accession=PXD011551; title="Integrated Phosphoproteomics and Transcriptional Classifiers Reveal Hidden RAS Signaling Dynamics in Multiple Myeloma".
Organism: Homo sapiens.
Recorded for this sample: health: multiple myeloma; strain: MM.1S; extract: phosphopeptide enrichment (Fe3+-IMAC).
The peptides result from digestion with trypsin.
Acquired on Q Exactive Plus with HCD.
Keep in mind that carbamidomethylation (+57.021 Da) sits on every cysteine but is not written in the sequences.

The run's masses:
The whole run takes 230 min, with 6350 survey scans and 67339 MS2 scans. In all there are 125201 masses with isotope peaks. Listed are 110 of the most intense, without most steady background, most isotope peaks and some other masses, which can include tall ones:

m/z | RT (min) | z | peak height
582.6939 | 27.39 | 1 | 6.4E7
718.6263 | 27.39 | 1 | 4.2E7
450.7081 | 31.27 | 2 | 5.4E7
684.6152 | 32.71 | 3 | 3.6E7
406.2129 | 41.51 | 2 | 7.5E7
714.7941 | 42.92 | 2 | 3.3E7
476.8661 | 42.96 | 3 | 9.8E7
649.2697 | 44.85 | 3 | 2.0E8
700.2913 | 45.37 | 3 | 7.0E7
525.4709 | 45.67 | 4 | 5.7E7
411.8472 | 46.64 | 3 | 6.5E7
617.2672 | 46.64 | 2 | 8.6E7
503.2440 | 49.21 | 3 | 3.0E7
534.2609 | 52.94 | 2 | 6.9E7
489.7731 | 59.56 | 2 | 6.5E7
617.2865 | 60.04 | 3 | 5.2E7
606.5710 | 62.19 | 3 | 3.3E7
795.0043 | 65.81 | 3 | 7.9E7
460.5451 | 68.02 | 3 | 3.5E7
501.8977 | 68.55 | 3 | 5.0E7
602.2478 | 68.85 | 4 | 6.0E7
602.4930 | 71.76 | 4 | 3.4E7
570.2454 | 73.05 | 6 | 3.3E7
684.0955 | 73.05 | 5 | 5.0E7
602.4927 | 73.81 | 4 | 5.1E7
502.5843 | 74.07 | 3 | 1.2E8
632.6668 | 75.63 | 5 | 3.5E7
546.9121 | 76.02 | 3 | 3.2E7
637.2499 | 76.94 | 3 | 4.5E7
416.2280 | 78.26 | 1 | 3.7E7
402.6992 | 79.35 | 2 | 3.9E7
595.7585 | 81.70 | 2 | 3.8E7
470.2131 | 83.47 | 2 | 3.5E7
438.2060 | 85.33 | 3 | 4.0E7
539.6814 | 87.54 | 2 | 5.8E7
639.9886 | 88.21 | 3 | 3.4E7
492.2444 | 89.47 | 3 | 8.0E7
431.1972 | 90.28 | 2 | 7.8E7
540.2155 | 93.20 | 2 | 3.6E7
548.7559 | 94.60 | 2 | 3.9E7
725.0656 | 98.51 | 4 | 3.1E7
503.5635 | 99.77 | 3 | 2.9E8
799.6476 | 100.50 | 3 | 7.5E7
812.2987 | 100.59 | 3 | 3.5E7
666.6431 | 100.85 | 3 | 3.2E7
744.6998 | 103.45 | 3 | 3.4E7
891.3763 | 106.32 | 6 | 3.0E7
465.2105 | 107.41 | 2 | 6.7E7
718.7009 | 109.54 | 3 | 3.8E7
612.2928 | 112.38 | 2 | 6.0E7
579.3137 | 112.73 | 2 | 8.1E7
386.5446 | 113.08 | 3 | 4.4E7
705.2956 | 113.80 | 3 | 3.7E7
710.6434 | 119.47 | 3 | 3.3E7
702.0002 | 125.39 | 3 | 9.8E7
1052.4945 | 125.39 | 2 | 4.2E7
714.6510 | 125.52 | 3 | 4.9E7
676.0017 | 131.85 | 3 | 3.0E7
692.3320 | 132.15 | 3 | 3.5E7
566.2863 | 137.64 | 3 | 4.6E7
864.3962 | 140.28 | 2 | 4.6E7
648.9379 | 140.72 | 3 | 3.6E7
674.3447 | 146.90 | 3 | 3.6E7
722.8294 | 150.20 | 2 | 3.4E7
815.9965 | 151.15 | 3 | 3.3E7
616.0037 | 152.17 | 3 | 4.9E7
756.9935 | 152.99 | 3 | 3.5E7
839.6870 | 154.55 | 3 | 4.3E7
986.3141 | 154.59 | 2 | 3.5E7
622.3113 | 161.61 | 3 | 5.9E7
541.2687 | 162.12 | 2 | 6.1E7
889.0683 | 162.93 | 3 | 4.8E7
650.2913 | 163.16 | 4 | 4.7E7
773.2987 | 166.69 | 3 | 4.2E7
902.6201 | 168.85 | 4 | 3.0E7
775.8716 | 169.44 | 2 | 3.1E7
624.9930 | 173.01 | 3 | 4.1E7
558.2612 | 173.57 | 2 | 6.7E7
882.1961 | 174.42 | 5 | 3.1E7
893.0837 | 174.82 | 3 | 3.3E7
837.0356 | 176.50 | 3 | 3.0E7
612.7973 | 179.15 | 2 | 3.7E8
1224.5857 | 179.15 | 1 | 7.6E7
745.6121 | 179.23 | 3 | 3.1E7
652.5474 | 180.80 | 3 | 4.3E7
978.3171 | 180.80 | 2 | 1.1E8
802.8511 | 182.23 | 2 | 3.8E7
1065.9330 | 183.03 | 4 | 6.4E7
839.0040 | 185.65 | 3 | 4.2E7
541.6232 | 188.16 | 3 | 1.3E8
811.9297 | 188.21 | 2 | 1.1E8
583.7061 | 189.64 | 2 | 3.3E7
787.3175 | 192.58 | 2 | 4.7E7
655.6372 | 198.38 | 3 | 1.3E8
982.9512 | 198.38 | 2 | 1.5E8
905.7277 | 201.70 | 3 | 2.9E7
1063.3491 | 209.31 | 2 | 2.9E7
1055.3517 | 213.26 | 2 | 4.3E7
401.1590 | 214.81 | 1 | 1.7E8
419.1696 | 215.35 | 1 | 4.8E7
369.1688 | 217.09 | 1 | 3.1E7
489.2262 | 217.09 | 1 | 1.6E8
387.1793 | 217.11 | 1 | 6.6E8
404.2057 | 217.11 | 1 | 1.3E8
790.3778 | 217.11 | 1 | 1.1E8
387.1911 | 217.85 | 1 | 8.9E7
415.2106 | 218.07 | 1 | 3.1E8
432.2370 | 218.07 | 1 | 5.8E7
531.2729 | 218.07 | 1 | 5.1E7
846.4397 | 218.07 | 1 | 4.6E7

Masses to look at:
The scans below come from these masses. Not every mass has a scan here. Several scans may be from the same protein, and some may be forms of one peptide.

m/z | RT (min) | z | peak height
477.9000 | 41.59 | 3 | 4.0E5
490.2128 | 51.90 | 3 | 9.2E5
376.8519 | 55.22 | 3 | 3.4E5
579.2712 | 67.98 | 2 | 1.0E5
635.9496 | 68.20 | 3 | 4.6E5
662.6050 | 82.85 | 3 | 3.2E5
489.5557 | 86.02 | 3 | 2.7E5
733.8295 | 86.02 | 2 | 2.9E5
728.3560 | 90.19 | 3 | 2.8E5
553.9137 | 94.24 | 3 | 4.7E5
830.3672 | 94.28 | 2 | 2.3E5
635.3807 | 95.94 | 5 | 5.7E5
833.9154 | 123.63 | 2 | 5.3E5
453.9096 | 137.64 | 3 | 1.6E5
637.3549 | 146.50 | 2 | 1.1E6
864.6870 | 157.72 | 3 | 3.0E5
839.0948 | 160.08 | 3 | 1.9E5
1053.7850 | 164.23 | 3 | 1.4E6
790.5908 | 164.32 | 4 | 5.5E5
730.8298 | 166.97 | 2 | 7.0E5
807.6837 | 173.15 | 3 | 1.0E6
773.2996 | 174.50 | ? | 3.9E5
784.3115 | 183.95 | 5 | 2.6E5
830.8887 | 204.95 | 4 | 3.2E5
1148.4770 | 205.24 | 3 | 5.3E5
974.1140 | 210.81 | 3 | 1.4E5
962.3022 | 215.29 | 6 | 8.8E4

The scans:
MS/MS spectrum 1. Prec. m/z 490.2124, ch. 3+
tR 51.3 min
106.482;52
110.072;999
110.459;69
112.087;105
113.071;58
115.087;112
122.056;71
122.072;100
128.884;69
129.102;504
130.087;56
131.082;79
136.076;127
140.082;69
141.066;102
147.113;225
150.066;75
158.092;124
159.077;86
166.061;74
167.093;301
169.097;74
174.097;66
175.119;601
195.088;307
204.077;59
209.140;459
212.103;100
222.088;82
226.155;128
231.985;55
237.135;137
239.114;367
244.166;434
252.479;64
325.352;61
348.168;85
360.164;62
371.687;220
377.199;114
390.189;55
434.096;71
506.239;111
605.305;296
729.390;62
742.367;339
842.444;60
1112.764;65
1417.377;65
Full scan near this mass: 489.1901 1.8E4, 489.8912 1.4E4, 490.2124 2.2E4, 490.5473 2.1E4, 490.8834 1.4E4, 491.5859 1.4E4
First choice: unassigned

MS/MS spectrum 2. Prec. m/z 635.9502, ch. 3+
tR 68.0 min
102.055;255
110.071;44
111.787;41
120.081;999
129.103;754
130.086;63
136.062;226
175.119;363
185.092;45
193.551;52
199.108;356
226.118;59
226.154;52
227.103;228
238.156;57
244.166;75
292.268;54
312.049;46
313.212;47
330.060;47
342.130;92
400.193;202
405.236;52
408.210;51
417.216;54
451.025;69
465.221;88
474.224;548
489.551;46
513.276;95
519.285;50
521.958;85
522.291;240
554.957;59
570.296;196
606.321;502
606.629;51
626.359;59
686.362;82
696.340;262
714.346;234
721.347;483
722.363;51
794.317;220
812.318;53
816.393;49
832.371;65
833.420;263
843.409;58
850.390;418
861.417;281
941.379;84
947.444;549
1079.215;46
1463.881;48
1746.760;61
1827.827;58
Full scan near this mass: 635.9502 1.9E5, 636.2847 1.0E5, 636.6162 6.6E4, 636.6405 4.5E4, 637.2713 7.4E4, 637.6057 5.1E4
First choice: ASSRVS[Phospho]GSFPEDSSKER
ID confidence: 0.40
Lower-ranked matches: ASS[Phospho]RVSGSFPEDSSKER, probability 0.30; AS[Phospho]SRVSGSFPEDSSKER, probability 0.25
The fragments leave the site open.
Protein: Syntaxin-7 (STX7, O15400)
Annotation for the leading candidate:
175.119: y1
519.285: y4
606.321: y5
721.347: y6
850.390: y7
947.444: y8
474.224: y8²⁺
832.371: y7-H2O
465.221: y8-H2O²⁺
570.296: b6-H3PO4
714.346: b8-H3PO4
794.317: b8-H2O
861.417: b9-H3PO4
941.379: b9-H2O
199.108: int(PE-CO)
227.103: int(PE)
342.130: int(PED)
102.055: immonium E
120.081: immonium F

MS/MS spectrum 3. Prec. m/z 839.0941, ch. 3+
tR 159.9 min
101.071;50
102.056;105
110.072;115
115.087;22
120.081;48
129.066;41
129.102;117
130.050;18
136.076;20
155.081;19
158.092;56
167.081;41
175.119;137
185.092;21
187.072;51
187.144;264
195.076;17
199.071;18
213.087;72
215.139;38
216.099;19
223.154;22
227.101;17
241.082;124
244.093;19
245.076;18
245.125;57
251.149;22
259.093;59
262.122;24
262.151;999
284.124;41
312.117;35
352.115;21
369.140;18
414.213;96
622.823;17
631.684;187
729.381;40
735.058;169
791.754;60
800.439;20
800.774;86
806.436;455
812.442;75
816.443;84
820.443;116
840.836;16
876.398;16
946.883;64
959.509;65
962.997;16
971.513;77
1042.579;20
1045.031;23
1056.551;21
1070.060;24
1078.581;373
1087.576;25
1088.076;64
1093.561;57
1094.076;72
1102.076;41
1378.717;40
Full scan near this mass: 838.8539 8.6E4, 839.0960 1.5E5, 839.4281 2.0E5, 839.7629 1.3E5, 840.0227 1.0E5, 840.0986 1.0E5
First choice: TLPSGS[Phospho]PRPGQLERPTSLALDSR
ID confidence: 0.55
Lower-ranked matches: TLPS[Phospho]GSPRPGQLERPTSLALDSR, probability 0.30
The fragments leave the site open.
Protein: Unconventional myosin-IXb (MYO9B, Q13459)
Annotation for the leading candidate:
175.119: y1
262.151: y2
959.509: y9
820.443: y15²⁺
215.139: b2
876.398: b8
1070.060: b20²⁺
158.092: y1-NH3
245.125: y2-NH3
1102.076: y21-H3PO4²⁺
1078.581: b21-H3PO4²⁺
187.144: a2
806.436: precursor-H3PO4³⁺
155.081: int(PG)
167.081: int(PS-H2O)
185.092: int(PS)
101.071: immonium Q
102.056: immonium E

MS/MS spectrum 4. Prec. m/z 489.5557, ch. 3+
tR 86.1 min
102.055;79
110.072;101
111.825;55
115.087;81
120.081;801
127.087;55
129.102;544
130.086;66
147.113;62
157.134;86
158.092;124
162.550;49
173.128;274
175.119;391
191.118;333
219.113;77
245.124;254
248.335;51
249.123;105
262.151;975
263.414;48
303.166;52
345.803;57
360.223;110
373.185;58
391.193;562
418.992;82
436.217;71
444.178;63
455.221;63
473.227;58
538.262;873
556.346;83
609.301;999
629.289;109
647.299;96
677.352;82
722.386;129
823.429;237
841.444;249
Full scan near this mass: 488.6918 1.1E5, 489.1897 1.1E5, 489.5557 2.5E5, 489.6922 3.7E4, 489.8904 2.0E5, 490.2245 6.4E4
First choice: SSKS[Phospho]STSLAFESR
ID confidence: 0.30
Lower-ranked matches: SSKSS[Phospho]TSLAFESR, probability 0.30; SSKSST[Phospho]SLAFESR, probability 0.15; SSKSSTS[Phospho]LAFESR, probability 0.15; other, probability 0.10
The fragments leave the site open.
Protein: Cytospin-B (SPECC1, Q5M775)
Annotation for the leading candidate:
175.119: y1
262.151: y2
391.193: y3
538.262: y4
609.301: y5
722.386: y6
303.166: b3
158.092: y1-NH3
245.124: y2-NH3
373.185: y3-H2O
647.299: b7-H3PO4
191.118: int(AF-CO)
219.113: int(AF)
102.055: immonium E
120.081: immonium F

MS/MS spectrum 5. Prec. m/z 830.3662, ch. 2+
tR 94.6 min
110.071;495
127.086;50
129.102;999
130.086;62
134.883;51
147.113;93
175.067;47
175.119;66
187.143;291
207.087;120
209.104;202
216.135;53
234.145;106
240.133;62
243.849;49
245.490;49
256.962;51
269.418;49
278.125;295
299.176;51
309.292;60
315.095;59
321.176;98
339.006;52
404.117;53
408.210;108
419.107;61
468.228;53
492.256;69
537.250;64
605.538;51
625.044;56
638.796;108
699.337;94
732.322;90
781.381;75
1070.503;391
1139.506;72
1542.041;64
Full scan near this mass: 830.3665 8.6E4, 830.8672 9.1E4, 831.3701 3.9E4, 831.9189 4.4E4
First choice: TIAHS[Phospho]PTSFTESSSK
ID confidence: 0.98
Protein: Histone-lysine N-methyltransferase 2A (KMT2A, Q03164)
Annotation:
147.113: y1
234.145: y2
321.176: y3
408.210: y4
537.250: y5
1070.503: y10
129.102: y1-H2O
130.086: y1-NH3
216.135: y2-H2O
638.796: y12-H3PO4²⁺
492.256: b5-H3PO4
187.143: a2
781.381: precursor-H3PO4²⁺
209.104: int(AH)
110.071: immonium H

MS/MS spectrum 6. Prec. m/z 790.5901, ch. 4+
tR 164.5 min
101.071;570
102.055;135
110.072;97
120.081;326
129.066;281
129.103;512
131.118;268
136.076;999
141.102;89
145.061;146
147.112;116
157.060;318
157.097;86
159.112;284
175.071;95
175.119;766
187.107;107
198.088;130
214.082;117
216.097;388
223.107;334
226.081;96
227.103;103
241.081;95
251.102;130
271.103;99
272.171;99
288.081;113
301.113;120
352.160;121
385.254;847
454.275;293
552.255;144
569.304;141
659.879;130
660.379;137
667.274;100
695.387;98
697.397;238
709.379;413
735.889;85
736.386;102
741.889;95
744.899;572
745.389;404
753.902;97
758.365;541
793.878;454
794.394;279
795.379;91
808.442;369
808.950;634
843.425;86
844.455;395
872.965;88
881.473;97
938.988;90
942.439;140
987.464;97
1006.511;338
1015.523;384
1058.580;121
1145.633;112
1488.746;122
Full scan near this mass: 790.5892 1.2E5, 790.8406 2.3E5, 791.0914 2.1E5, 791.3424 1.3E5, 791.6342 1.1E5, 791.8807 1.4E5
First choice: YSQGDDDGSSSSGGSSVAGSQSTLFKDS[Phospho]PLR
ID confidence: 0.90
Protein: SUN domain-containing protein 2 (SUN2, Q9UH99)
Annotation:
175.119: y1
385.254: y3
552.255: y4
667.274: y5
795.379: y6
942.439: y7
758.365: y13²⁺
793.878: y14²⁺
843.425: y15²⁺
987.464: y19²⁺
251.102: b2
454.275: y4-H3PO4
569.304: y5-H3PO4
697.397: y6-H3PO4
844.455: y7-H3PO4
1058.580: y9-H3PO4
1145.633: y10-H3PO4
709.379: y13-H3PO4²⁺
744.899: y14-H3PO4²⁺
881.473: y17-H3PO4²⁺
223.107: a2
129.066: int(AG)
145.061: int(GS)
157.060: int(SS-H2O)
159.112: int(SV-CO)
175.071: int(SS)
187.107: int(SV)
198.088: int(SQ-H2O)
216.097: int(SQ)
288.081: int(GDD)
301.113: int(QGD)
101.071: immonium Q
120.081: immonium F
136.076: immonium Y

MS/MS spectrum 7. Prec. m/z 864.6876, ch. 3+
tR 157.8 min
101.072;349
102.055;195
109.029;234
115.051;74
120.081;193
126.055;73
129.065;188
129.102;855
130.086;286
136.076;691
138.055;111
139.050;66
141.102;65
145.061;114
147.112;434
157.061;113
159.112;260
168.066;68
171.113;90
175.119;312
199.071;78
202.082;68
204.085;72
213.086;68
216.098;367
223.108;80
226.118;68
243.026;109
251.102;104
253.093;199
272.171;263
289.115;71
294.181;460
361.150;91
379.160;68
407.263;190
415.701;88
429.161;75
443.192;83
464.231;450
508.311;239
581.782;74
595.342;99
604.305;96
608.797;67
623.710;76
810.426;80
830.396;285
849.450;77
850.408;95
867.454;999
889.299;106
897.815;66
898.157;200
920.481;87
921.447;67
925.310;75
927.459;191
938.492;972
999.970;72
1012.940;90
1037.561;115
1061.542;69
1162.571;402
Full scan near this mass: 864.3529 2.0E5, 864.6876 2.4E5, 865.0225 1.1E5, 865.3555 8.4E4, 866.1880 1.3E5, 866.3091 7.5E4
First choice: YSQGDDDGSSSSGGS[Phospho]SVAGSQSTLFK selected as M+1
ID confidence: 0.25
Lower-ranked matches: YSQGDDDGSSSSGGSS[Phospho]VAGSQSTLFK selected as M+1, probability 0.20; YSQGDDDGSSS[Phospho]SGGSSVAGSQSTLFK selected as M+1, probability 0.15; YSQGDDDGSSSS[Phospho]GGSSVAGSQSTLFK selected as M+1, probability 0.15; other, probability 0.25
The fragments leave the site open.
Protein: SUN domain-containing protein 2 (SUN2, Q9UH99), if the peptide is right
Annotation for the leading candidate:
147.112: y1
294.181: y2
407.263: y3
508.311: y4
595.342: y5
810.426: y7
867.454: y8
938.492: y9
1037.561: y10
251.102: b2
379.160: b3
925.310: b9
129.102: y1-H2O
130.086: y1-NH3
849.450: y8-H2O
920.481: y9-H2O
361.150: b3-H2O
223.108: a2
115.051: int(GG)
129.065: int(AG)
145.061: int(GS)
171.113: int(VA)
202.082: int(SGG)
216.098: int(SQ)
289.115: int(SSGG)
101.072: immonium Q
120.081: immonium F
136.076: immonium Y

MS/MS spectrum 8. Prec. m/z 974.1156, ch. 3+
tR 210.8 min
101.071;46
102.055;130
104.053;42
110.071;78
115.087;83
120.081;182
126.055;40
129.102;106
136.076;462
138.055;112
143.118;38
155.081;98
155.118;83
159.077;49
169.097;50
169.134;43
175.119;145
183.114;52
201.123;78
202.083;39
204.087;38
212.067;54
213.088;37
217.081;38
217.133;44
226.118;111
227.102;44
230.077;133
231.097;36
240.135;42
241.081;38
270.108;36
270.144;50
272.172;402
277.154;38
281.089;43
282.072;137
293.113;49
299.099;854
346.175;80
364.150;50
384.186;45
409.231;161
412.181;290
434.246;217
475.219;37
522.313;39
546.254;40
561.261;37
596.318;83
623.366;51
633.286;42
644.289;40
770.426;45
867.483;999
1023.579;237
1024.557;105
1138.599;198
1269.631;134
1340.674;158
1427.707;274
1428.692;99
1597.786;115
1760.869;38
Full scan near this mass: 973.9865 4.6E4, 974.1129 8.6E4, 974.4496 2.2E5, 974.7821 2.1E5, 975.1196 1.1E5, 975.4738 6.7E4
First choice: NDS[Phospho]IYEASSLYGISAMDGVPFTLHPR
ID confidence: 0.60
Lower-ranked matches: NDSIYEAS[Phospho]SLYGISAMDGVPFTLHPR, probability 0.15; NDSIYEASS[Phospho]LYGISAMDGVPFTLHPR, probability 0.15
The fragments leave the site open.
Protein: Multivesicular body subunit 12A (MVB12A, Q96EY5)
Annotation for the leading candidate:
175.119: y1
272.172: y2
409.231: y3
522.313: y4
623.366: y5
770.426: y6
867.483: y7
434.246: y7²⁺
1023.579: y9
1138.599: y10
1269.631: y11
1340.674: y12
1427.707: y13
1760.869: y16
230.077: b2
212.067: b2-H2O
299.099: b3-H3PO4
412.181: b4-H3PO4
202.083: a2
159.077: int(AS)
183.114: int(SL-H2O)
201.123: int(SL)
277.154: int(IY)
281.089: int(S[Phospho]I)
293.113: int(YE)
346.175: int(PFT)
364.150: int(YEA)
596.318: int(PFTLH)
102.055: immonium E
104.053: immonium M
110.071: immonium H
120.081: immonium F
136.076: immonium Y

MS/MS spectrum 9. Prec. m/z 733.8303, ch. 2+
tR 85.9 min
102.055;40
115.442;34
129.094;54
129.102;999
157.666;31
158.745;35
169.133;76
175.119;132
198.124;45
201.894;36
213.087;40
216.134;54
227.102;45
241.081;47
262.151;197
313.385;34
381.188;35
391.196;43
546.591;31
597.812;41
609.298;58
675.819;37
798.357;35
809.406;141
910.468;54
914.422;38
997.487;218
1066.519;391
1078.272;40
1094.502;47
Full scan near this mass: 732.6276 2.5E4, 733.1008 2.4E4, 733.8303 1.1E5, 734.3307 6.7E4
First choice: SSKS[Phospho]STSLAFESR
ID confidence: 0.90
Lower-ranked matches: SSKSS[Phospho]TSLAFESR, probability 0.05
The fragments leave the site open.
Protein: Cytospin-B (SPECC1, Q5M775)
Annotation for the leading candidate:
175.119: y1
262.151: y2
391.196: y3
609.298: y5
809.406: y7
910.468: y8
997.487: y9
1066.519: y10-H3PO4
597.812: y11-H3PO4²⁺
198.124: int(SK-H2O)
216.134: int(SK)
102.055: immonium E

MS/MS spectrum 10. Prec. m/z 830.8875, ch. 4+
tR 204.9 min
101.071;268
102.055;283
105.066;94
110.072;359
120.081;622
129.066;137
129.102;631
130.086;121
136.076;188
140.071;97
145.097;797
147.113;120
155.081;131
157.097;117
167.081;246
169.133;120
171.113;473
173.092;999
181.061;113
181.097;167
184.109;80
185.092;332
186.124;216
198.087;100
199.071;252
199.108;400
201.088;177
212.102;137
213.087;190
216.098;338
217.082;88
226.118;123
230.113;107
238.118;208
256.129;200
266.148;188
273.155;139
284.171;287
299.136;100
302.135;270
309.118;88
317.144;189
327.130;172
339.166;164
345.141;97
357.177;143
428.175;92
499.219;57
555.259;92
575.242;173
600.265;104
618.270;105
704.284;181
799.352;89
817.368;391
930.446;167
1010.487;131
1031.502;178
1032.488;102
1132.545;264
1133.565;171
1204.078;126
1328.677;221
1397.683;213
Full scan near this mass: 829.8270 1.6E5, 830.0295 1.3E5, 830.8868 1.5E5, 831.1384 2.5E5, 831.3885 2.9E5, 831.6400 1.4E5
First choice: TAESQTPTPSATSFFSGKS[Phospho]PVTTLLECMHK
ID confidence: 0.60
Lower-ranked matches: TAESQTPTPSATS[Phospho]FFSGKSPVTTLLECMHK, probability 0.10; TAESQTPT[Phospho]PSATSFFSGKSPVTTLLECMHK, probability 0.05; TAESQTPTPS[Phospho]ATSFFSGKSPVTTLLECMHK, probability 0.05; other, probability 0.20
The fragments leave the site open.
Protein: Double-stranded RNA-specific adenosine deaminase (ADAR, P55265), if the peptide is right
Annotation for the leading candidate:
147.113: y1
284.171: y2
575.242: y4
704.284: y5
817.368: y6
930.446: y7
1031.502: y8
1132.545: y9
1328.677: y11
173.092: b2
302.135: b3
618.270: b6
129.102: y1-H2O
130.086: y1-NH3
1397.683: y12-H3PO4
1204.078: y22-H3PO4²⁺
155.081: b2-H2O
600.265: b6-H2O
799.352: b8-NH3
145.097: a2
157.097: int(PS-CO)
167.081: int(PS-H2O)
171.113: int(TP-CO)
181.097: int(TP-H2O)
185.092: int(PS)
186.124: int(GK)
198.087: int(SQ-H2O)
199.071: int(ES-H2O)
199.108: int(TP)
201.088: int(AE)
212.102: int(QT-H2O)
216.098: int(SQ)
217.082: int(ES)
230.113: int(QT)
238.118: int(PSA-H2O)
256.129: int(PSA)
273.155: int(SGK)
299.136: int(SQT-H2O)
317.144: int(SQT)
327.130: int(ESQ-H2O)
345.141: int(ESQ)
357.177: int(TPSA)
101.071: immonium Q
102.055: immonium E
110.072: immonium H
120.081: immonium F

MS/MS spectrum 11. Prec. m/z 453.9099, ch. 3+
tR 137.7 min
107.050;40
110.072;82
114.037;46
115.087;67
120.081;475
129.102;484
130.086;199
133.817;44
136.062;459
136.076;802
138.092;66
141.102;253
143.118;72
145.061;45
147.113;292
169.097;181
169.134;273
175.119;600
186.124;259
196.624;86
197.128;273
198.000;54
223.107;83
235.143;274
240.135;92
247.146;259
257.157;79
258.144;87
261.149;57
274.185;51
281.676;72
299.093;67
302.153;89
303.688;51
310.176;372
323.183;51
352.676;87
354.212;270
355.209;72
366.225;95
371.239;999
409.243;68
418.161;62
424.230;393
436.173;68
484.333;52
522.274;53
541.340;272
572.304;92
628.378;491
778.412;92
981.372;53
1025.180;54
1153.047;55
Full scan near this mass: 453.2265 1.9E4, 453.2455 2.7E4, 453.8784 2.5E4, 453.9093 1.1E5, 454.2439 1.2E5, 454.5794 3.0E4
First choice: TPRS[Phospho]PLSGIPVR
ID confidence: 0.95
Lower-ranked matches: T[Phospho]PRSPLSGIPVR, probability 0.05
The fragments leave the site open.
Protein: Cytospin-B (SPECC1, Q5M775)
Annotation for the leading candidate:
175.119: y1
274.185: y2
371.239: y3
186.124: y3²⁺
541.340: y5
628.378: y6
355.209: b3
257.157: y2-NH3
354.212: y3-NH3
572.304: y10-H2O²⁺
424.230: b4-H3PO4
261.149: b5-H3PO4²⁺
778.412: b8-H3PO4
240.135: int(LSG-H2O)
258.144: int(LSG)

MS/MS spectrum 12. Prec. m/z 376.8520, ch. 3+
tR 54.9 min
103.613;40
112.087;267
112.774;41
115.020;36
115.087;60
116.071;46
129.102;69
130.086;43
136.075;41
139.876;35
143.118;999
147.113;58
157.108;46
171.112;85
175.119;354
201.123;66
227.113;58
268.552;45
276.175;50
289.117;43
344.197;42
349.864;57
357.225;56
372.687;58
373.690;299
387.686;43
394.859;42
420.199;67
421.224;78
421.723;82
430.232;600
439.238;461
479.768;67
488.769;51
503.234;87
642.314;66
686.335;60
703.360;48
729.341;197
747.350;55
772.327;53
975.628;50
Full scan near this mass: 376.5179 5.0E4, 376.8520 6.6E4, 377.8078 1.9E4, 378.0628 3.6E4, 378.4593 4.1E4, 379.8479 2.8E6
First choice: SLRETDHDR
ID confidence: 0.45
Lower-ranked matches: other, probability 0.55
Protein: Ubiquitin carboxyl-terminal hydrolase 45 (USP45, Q70EL2), if the peptide is right
Annotation:
175.119: y1
772.327: y6
201.123: b2
357.225: b3
420.199: b7²⁺
157.108: y1-H2O
112.087: immonium R-NH3

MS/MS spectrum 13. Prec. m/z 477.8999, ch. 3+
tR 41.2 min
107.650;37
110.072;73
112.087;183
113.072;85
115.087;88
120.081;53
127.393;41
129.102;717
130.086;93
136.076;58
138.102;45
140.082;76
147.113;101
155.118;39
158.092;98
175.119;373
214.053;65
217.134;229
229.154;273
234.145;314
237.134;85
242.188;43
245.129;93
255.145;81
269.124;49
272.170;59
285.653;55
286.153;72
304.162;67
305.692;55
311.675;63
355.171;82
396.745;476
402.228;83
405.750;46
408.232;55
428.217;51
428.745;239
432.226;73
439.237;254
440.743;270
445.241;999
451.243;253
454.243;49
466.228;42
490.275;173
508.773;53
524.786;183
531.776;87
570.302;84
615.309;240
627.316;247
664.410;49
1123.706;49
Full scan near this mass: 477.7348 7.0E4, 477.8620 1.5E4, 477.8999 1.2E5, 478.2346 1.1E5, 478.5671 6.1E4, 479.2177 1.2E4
First choice: ERS[Phospho]VPRGPSNPR
ID confidence: 0.99
Protein: Cytospin-B (SPECC1, Q5M775)
Annotation:
175.119: y1
272.170: y2
570.302: y5
285.653: y5²⁺
627.316: y6
440.743: y8²⁺
490.275: y9²⁺
286.153: b2
158.092: y1-NH3
255.145: y2-NH3
432.226: y8-NH3²⁺
524.786: y10-H3PO4²⁺
269.124: b2-NH3
355.171: b3-H3PO4
454.243: b4-H3PO4
531.776: b10-H3PO4²⁺
445.241: precursor-H3PO4³⁺
112.087: immonium R-NH3

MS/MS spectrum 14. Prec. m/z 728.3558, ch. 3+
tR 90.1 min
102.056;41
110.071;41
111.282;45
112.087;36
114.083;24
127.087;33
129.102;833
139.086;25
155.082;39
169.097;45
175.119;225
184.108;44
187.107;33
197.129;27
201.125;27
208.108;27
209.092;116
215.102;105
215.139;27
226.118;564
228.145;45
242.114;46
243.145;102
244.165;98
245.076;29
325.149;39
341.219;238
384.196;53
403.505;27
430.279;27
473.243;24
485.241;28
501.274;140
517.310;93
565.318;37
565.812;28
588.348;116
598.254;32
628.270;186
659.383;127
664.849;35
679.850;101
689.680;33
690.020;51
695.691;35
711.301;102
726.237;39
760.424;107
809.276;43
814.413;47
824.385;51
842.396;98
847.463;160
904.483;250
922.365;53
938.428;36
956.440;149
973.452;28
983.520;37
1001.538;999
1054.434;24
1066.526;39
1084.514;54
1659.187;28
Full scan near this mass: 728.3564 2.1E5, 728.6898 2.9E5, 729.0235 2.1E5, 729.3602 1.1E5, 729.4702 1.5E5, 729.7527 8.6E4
First choice: RASS[Phospho]EDTLNKPGSTAASGVVR
ID confidence: 0.55
Lower-ranked matches: RAS[Phospho]SEDTLNKPGSTAASGVVR, probability 0.40
The fragments leave the site open.
Protein: Cytospin-B (SPECC1, Q5M775)
Annotation for the leading candidate:
175.119: y1
430.279: y4
517.310: y5
588.348: y6
659.383: y7
760.424: y8
847.463: y9
904.483: y10
1001.538: y11
501.274: y11²⁺
565.318: y12²⁺
228.145: b2
726.237: b6
983.520: y11-H2O
384.196: b4-H3PO4
628.270: b6-H3PO4
809.276: b7-H2O
842.396: b8-H3PO4
922.365: b8-H2O
956.440: b9-H3PO4
695.691: precursor-H3PO4³⁺
127.087: int(PG-CO)
155.082: int(PG)
197.129: int(TL-H2O)
215.139: int(TL)
242.114: int(PGS)
243.145: int(NK)
245.076: int(ED)
102.056: immonium E
112.087: immonium R-NH3

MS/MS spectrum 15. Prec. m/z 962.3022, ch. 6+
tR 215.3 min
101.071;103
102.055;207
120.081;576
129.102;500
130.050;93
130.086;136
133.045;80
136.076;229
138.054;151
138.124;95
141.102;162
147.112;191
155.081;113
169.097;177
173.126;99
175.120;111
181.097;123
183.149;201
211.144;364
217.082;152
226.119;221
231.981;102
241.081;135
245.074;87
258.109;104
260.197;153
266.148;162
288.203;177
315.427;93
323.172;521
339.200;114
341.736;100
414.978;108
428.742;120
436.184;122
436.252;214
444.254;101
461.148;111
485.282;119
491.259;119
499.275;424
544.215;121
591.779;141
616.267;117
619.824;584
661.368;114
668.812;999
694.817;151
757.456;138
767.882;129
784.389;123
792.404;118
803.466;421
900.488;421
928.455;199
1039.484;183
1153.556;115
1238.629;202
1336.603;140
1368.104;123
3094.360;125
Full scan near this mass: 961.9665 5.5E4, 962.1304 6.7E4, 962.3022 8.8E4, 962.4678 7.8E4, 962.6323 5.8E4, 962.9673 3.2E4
First choice: no peptide assigned

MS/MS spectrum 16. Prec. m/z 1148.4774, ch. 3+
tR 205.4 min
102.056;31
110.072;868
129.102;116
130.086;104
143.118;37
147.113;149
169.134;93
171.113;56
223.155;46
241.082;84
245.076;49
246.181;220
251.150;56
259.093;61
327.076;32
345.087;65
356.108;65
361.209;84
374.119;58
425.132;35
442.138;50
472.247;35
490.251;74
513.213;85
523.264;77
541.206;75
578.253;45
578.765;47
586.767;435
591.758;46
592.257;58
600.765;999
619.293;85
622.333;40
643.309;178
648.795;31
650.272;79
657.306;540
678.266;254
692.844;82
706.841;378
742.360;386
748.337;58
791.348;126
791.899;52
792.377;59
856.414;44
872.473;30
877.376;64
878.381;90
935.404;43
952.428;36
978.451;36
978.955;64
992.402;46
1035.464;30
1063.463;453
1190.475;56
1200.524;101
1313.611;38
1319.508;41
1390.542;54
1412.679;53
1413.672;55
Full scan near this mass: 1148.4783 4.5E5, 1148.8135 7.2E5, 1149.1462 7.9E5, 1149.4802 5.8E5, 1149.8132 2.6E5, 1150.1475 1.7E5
First choice: unassigned

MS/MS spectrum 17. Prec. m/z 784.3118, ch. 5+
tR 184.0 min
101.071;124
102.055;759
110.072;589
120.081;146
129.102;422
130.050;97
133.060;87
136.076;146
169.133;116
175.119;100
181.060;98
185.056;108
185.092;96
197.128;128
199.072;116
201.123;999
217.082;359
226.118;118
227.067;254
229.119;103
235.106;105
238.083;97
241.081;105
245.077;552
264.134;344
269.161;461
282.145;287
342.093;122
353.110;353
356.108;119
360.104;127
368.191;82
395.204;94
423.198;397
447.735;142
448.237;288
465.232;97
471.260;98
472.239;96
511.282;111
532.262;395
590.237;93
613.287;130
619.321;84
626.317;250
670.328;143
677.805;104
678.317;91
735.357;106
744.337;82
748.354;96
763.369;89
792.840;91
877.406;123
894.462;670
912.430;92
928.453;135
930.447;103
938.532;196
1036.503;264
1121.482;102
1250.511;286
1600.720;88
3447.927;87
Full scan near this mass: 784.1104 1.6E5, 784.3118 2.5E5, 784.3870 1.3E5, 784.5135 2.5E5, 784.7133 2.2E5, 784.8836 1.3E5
First choice: DLGHPVEEEDELES[Phospho]GDQEDEDDESEDPGKDLDHI selected as M+1
ID confidence: 0.90
Protein: General vesicular transport factor p115 (USO1, O60763)
Annotation:
269.161: y2
894.462: y8
447.735: y8²⁺
613.287: y11²⁺
677.805: y12²⁺
792.840: y14²⁺
229.119: b2
423.198: b4
619.321: b6
748.354: b7
877.406: b8
1121.482: b10
1250.511: b11
201.123: a2
395.204: a4
342.093: int(DED-H2O)
360.104: int(DED)
472.239: int(KDLD)
626.317: int(PGKDLD)
101.071: immonium Q
102.055: immonium E
110.072: immonium H
448.237: y8²⁺ iso1

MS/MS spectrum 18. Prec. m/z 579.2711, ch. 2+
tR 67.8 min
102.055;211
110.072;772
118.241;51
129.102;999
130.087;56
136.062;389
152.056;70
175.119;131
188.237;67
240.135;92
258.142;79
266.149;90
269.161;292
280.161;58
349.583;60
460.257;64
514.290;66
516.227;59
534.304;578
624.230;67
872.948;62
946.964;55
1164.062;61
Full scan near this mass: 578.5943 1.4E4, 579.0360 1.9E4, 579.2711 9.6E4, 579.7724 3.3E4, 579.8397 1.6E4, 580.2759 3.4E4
First choice: KES[Phospho]AQPPAHL
ID confidence: 0.90
Protein: Copper chaperone for superoxide dismutase (CCS, O14618)
Annotation:
269.161: y2
534.304: y5
258.142: b2
624.230: b5
240.135: b2-H2O
266.149: int(PPA)
102.055: immonium E
110.072: immonium H

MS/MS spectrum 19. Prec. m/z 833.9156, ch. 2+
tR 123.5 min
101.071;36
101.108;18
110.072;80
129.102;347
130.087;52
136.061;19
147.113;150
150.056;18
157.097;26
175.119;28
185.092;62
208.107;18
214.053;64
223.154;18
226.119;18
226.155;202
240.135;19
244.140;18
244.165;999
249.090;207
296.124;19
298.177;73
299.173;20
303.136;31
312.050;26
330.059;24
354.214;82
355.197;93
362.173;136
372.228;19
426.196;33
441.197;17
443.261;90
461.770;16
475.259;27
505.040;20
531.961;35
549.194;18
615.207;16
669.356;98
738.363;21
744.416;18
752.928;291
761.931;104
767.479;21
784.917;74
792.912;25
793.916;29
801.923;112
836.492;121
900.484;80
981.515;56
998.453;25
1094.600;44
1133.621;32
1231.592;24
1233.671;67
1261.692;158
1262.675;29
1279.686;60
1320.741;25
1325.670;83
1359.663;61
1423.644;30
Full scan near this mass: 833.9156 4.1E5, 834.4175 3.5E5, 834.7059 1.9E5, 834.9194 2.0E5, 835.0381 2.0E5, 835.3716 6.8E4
First choice: TM[Oxidation]LLLSRS[Phospho]PEAQPK
ID confidence: 0.80
Lower-ranked matches: TM[Oxidation]LLLS[Phospho]RSPEAQPK, probability 0.15
The fragments leave the site open.
Protein: Double-stranded RNA-specific adenosine deaminase (ADAR, P55265)
Annotation for the leading candidate:
147.113: y1
244.165: y2
372.228: y3
443.261: y4
669.356: y6
249.090: b2
362.173: b3
475.259: b4
129.102: y1-H2O
130.087: y1-NH3
226.155: y2-H2O
354.214: y3-H2O
355.197: y3-NH3
981.515: y9-H3PO4
1094.600: y10-H3PO4
185.092: b2-CH4SO
298.177: b3-CH4SO
767.479: b7-CH4SO
1359.663: b12-CH4SO
226.119: int(QP)
244.140: int(SR)
426.196: int(PEAQ)
101.071: immonium Q
101.108: immonium K

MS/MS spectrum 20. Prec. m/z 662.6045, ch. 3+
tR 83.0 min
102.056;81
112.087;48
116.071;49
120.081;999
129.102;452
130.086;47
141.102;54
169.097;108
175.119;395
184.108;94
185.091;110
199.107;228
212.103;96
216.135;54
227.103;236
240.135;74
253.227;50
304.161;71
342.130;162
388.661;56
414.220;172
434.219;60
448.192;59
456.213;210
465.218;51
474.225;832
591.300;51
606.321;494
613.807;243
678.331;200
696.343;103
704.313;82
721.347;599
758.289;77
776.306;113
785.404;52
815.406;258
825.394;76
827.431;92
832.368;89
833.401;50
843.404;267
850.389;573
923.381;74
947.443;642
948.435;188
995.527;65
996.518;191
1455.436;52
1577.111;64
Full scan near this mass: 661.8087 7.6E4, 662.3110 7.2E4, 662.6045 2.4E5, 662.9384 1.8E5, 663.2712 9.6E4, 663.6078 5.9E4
First choice: AS[Phospho]SRVS[Phospho]GSFPEDSSKER
ID confidence: 0.25
Lower-ranked matches: AS[Phospho]S[Phospho]RVSGSFPEDSSKER, probability 0.20; AS[Phospho]SRVSGS[Phospho]FPEDSSKER, probability 0.20; ASS[Phospho]RVS[Phospho]GSFPEDSSKER, probability 0.05; other, probability 0.30
The fragments leave the site open.
Protein: Syntaxin-7 (STX7, O15400), if the peptide is right
Annotation for the leading candidate:
175.119: y1
304.161: y2
606.321: y5
721.347: y6
850.389: y7
947.443: y8
474.225: y8²⁺
465.218: y8-H2O²⁺
825.394: y15-H3PO4²⁺
199.107: int(PE-CO)
216.135: int(SK)
227.103: int(PE)
342.130: int(PED)
102.056: immonium E
112.087: immonium R-NH3
120.081: immonium F

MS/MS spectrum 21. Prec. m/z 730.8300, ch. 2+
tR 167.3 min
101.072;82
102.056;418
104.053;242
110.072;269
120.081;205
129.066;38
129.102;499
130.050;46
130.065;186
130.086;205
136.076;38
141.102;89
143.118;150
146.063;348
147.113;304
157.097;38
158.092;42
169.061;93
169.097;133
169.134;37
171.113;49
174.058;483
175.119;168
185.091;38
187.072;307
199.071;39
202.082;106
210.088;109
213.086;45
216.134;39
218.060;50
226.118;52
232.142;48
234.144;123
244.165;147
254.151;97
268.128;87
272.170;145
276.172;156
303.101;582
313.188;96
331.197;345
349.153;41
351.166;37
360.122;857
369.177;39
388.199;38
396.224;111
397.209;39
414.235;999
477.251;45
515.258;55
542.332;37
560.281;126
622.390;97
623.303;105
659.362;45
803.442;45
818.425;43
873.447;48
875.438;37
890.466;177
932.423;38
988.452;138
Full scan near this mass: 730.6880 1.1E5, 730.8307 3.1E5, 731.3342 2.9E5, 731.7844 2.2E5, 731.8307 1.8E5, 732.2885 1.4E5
First choice: [Acetyl]-MEGISNFKT[Phospho]PSK
ID confidence: 0.99
Protein: Lymphokine-activated killer T-cell-originated protein kinase (PBK, Q96KB5)
Annotation:
147.113: y1
234.144: y2
331.197: y3
988.452: y8
174.058: b1
303.101: b2
360.122: b3
129.102: y1-H2O
130.086: y1-NH3
216.134: y2-H2O
313.188: y3-H2O
414.235: y4-H3PO4
542.332: y5-H3PO4
803.442: y7-H3PO4
890.466: y8-H3PO4
932.423: b8-NH3
146.063: a1
143.118: int(GI-CO)
157.097: int(PS-CO)
169.061: int(EG-H2O)
171.113: int(GI)
185.091: int(PS)
187.072: int(EG)
202.082: int(SN)
276.172: int(FK)
349.153: int(SNF)
102.056: immonium E
104.053: immonium M
120.081: immonium F

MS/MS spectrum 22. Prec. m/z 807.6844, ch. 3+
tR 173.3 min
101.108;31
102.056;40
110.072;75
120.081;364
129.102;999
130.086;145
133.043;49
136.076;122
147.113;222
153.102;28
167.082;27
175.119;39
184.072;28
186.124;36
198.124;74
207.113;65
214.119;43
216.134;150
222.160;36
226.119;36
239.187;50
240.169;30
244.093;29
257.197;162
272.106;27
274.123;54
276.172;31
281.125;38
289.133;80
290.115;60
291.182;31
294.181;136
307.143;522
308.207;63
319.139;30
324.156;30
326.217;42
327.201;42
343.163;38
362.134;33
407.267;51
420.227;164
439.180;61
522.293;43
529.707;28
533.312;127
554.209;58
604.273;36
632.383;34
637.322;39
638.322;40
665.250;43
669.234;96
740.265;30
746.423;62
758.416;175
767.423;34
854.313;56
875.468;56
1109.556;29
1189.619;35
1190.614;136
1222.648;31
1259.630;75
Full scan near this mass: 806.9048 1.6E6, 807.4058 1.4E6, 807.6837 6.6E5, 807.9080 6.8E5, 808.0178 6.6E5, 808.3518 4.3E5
First choice: FSKPPEDDDANS[Phospho]YENVLICK
ID confidence: 0.70
Lower-ranked matches: FS[Phospho]KPPEDDDANSYENVLICK, probability 0.15; other, probability 0.15
The fragments leave the site open.
Protein: Linker for activation of T-cells family member 2 (LAT2, Q9GZY6)
Annotation for the leading candidate:
147.113: y1
307.143: y2
420.227: y3
533.312: y4
632.383: y5
746.423: y6
875.468: y7
129.102: y1-H2O
130.086: y1-NH3
289.133: y2-H2O
290.115: y2-NH3
207.113: a2
324.156: int(PPE)
327.201: int(NVL)
343.163: int(ENV)
439.180: int(PPED)
554.209: int(PPEDD)
669.234: int(PPEDDD)
101.108: immonium K
102.056: immonium E
120.081: immonium F
133.043: immonium C(cam)
136.076: immonium Y

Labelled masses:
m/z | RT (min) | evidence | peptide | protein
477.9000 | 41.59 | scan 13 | ERS[Phospho]VPRGPSNPR | SPECC1
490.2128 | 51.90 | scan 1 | not assigned | -
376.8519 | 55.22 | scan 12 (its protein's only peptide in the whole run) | SLRETDHDR (only a guess) | USP45, if the peptide is right (rests on one peptide)
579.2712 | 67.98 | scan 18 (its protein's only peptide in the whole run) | KES[Phospho]AQPPAHL | CCS (rests on one peptide)
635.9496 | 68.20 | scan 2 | ASSRVS[Phospho]GSFPEDSSKER (site uncertain) | STX7
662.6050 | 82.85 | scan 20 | AS[Phospho]SRVS[Phospho]GSFPEDSSKER (only a guess) | STX7, if the peptide is right
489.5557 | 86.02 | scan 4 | SSKS[Phospho]STSLAFESR (site uncertain) | SPECC1
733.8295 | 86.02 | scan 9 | SSKS[Phospho]STSLAFESR (site uncertain) | SPECC1
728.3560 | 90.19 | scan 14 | RASS[Phospho]EDTLNKPGSTAASGVVR (site uncertain) | SPECC1
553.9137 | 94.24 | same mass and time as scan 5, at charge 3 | TIAHS[Phospho]PTSFTESSSK | KMT2A
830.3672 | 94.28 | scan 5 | TIAHS[Phospho]PTSFTESSSK | KMT2A
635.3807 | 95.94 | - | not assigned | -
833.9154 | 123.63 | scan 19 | TM[Oxidation]LLLSRS[Phospho]PEAQPK (site uncertain) | ADAR
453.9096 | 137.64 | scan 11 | TPRS[Phospho]PLSGIPVR (site uncertain) | SPECC1
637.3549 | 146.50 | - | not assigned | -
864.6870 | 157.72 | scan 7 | YSQGDDDGSSSSGGS[Phospho]SVAGSQSTLFK selected as M+1 (only a guess) | SUN2, if the peptide is right
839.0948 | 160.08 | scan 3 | TLPSGS[Phospho]PRPGQLERPTSLALDSR (site uncertain) | MYO9B
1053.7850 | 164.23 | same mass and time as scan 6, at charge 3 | YSQGDDDGSSSSGGSSVAGSQSTLFKDS[Phospho]PLR | SUN2
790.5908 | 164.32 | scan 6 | YSQGDDDGSSSSGGSSVAGSQSTLFKDS[Phospho]PLR | SUN2
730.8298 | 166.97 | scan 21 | [Acetyl]-MEGISNFKT[Phospho]PSK | PBK
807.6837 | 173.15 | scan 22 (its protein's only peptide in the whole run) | FSKPPEDDDANS[Phospho]YENVLICK (site uncertain) | LAT2 (rests on one peptide)
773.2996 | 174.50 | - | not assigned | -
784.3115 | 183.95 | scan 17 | DLGHPVEEEDELES[Phospho]GDQEDEDDESEDPGKDLDHI selected as M+1 | USO1
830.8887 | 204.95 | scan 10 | TAESQTPTPSATSFFSGKS[Phospho]PVTTLLECMHK (uncertain) | ADAR, if the peptide is right
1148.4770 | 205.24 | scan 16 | not assigned | -
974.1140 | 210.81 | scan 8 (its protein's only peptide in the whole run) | NDS[Phospho]IYEASSLYGISAMDGVPFTLHPR (site uncertain) | MVB12A (rests on one peptide)
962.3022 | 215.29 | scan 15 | not assigned | -

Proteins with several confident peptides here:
- Scans 4, 9, 11, 13 and 14: 4 peptides of Cytospin-B (SPECC1, Q5M775). These scans cover residues 34-46, 52-72, 118-129 and 844-855 of its 1068 residues.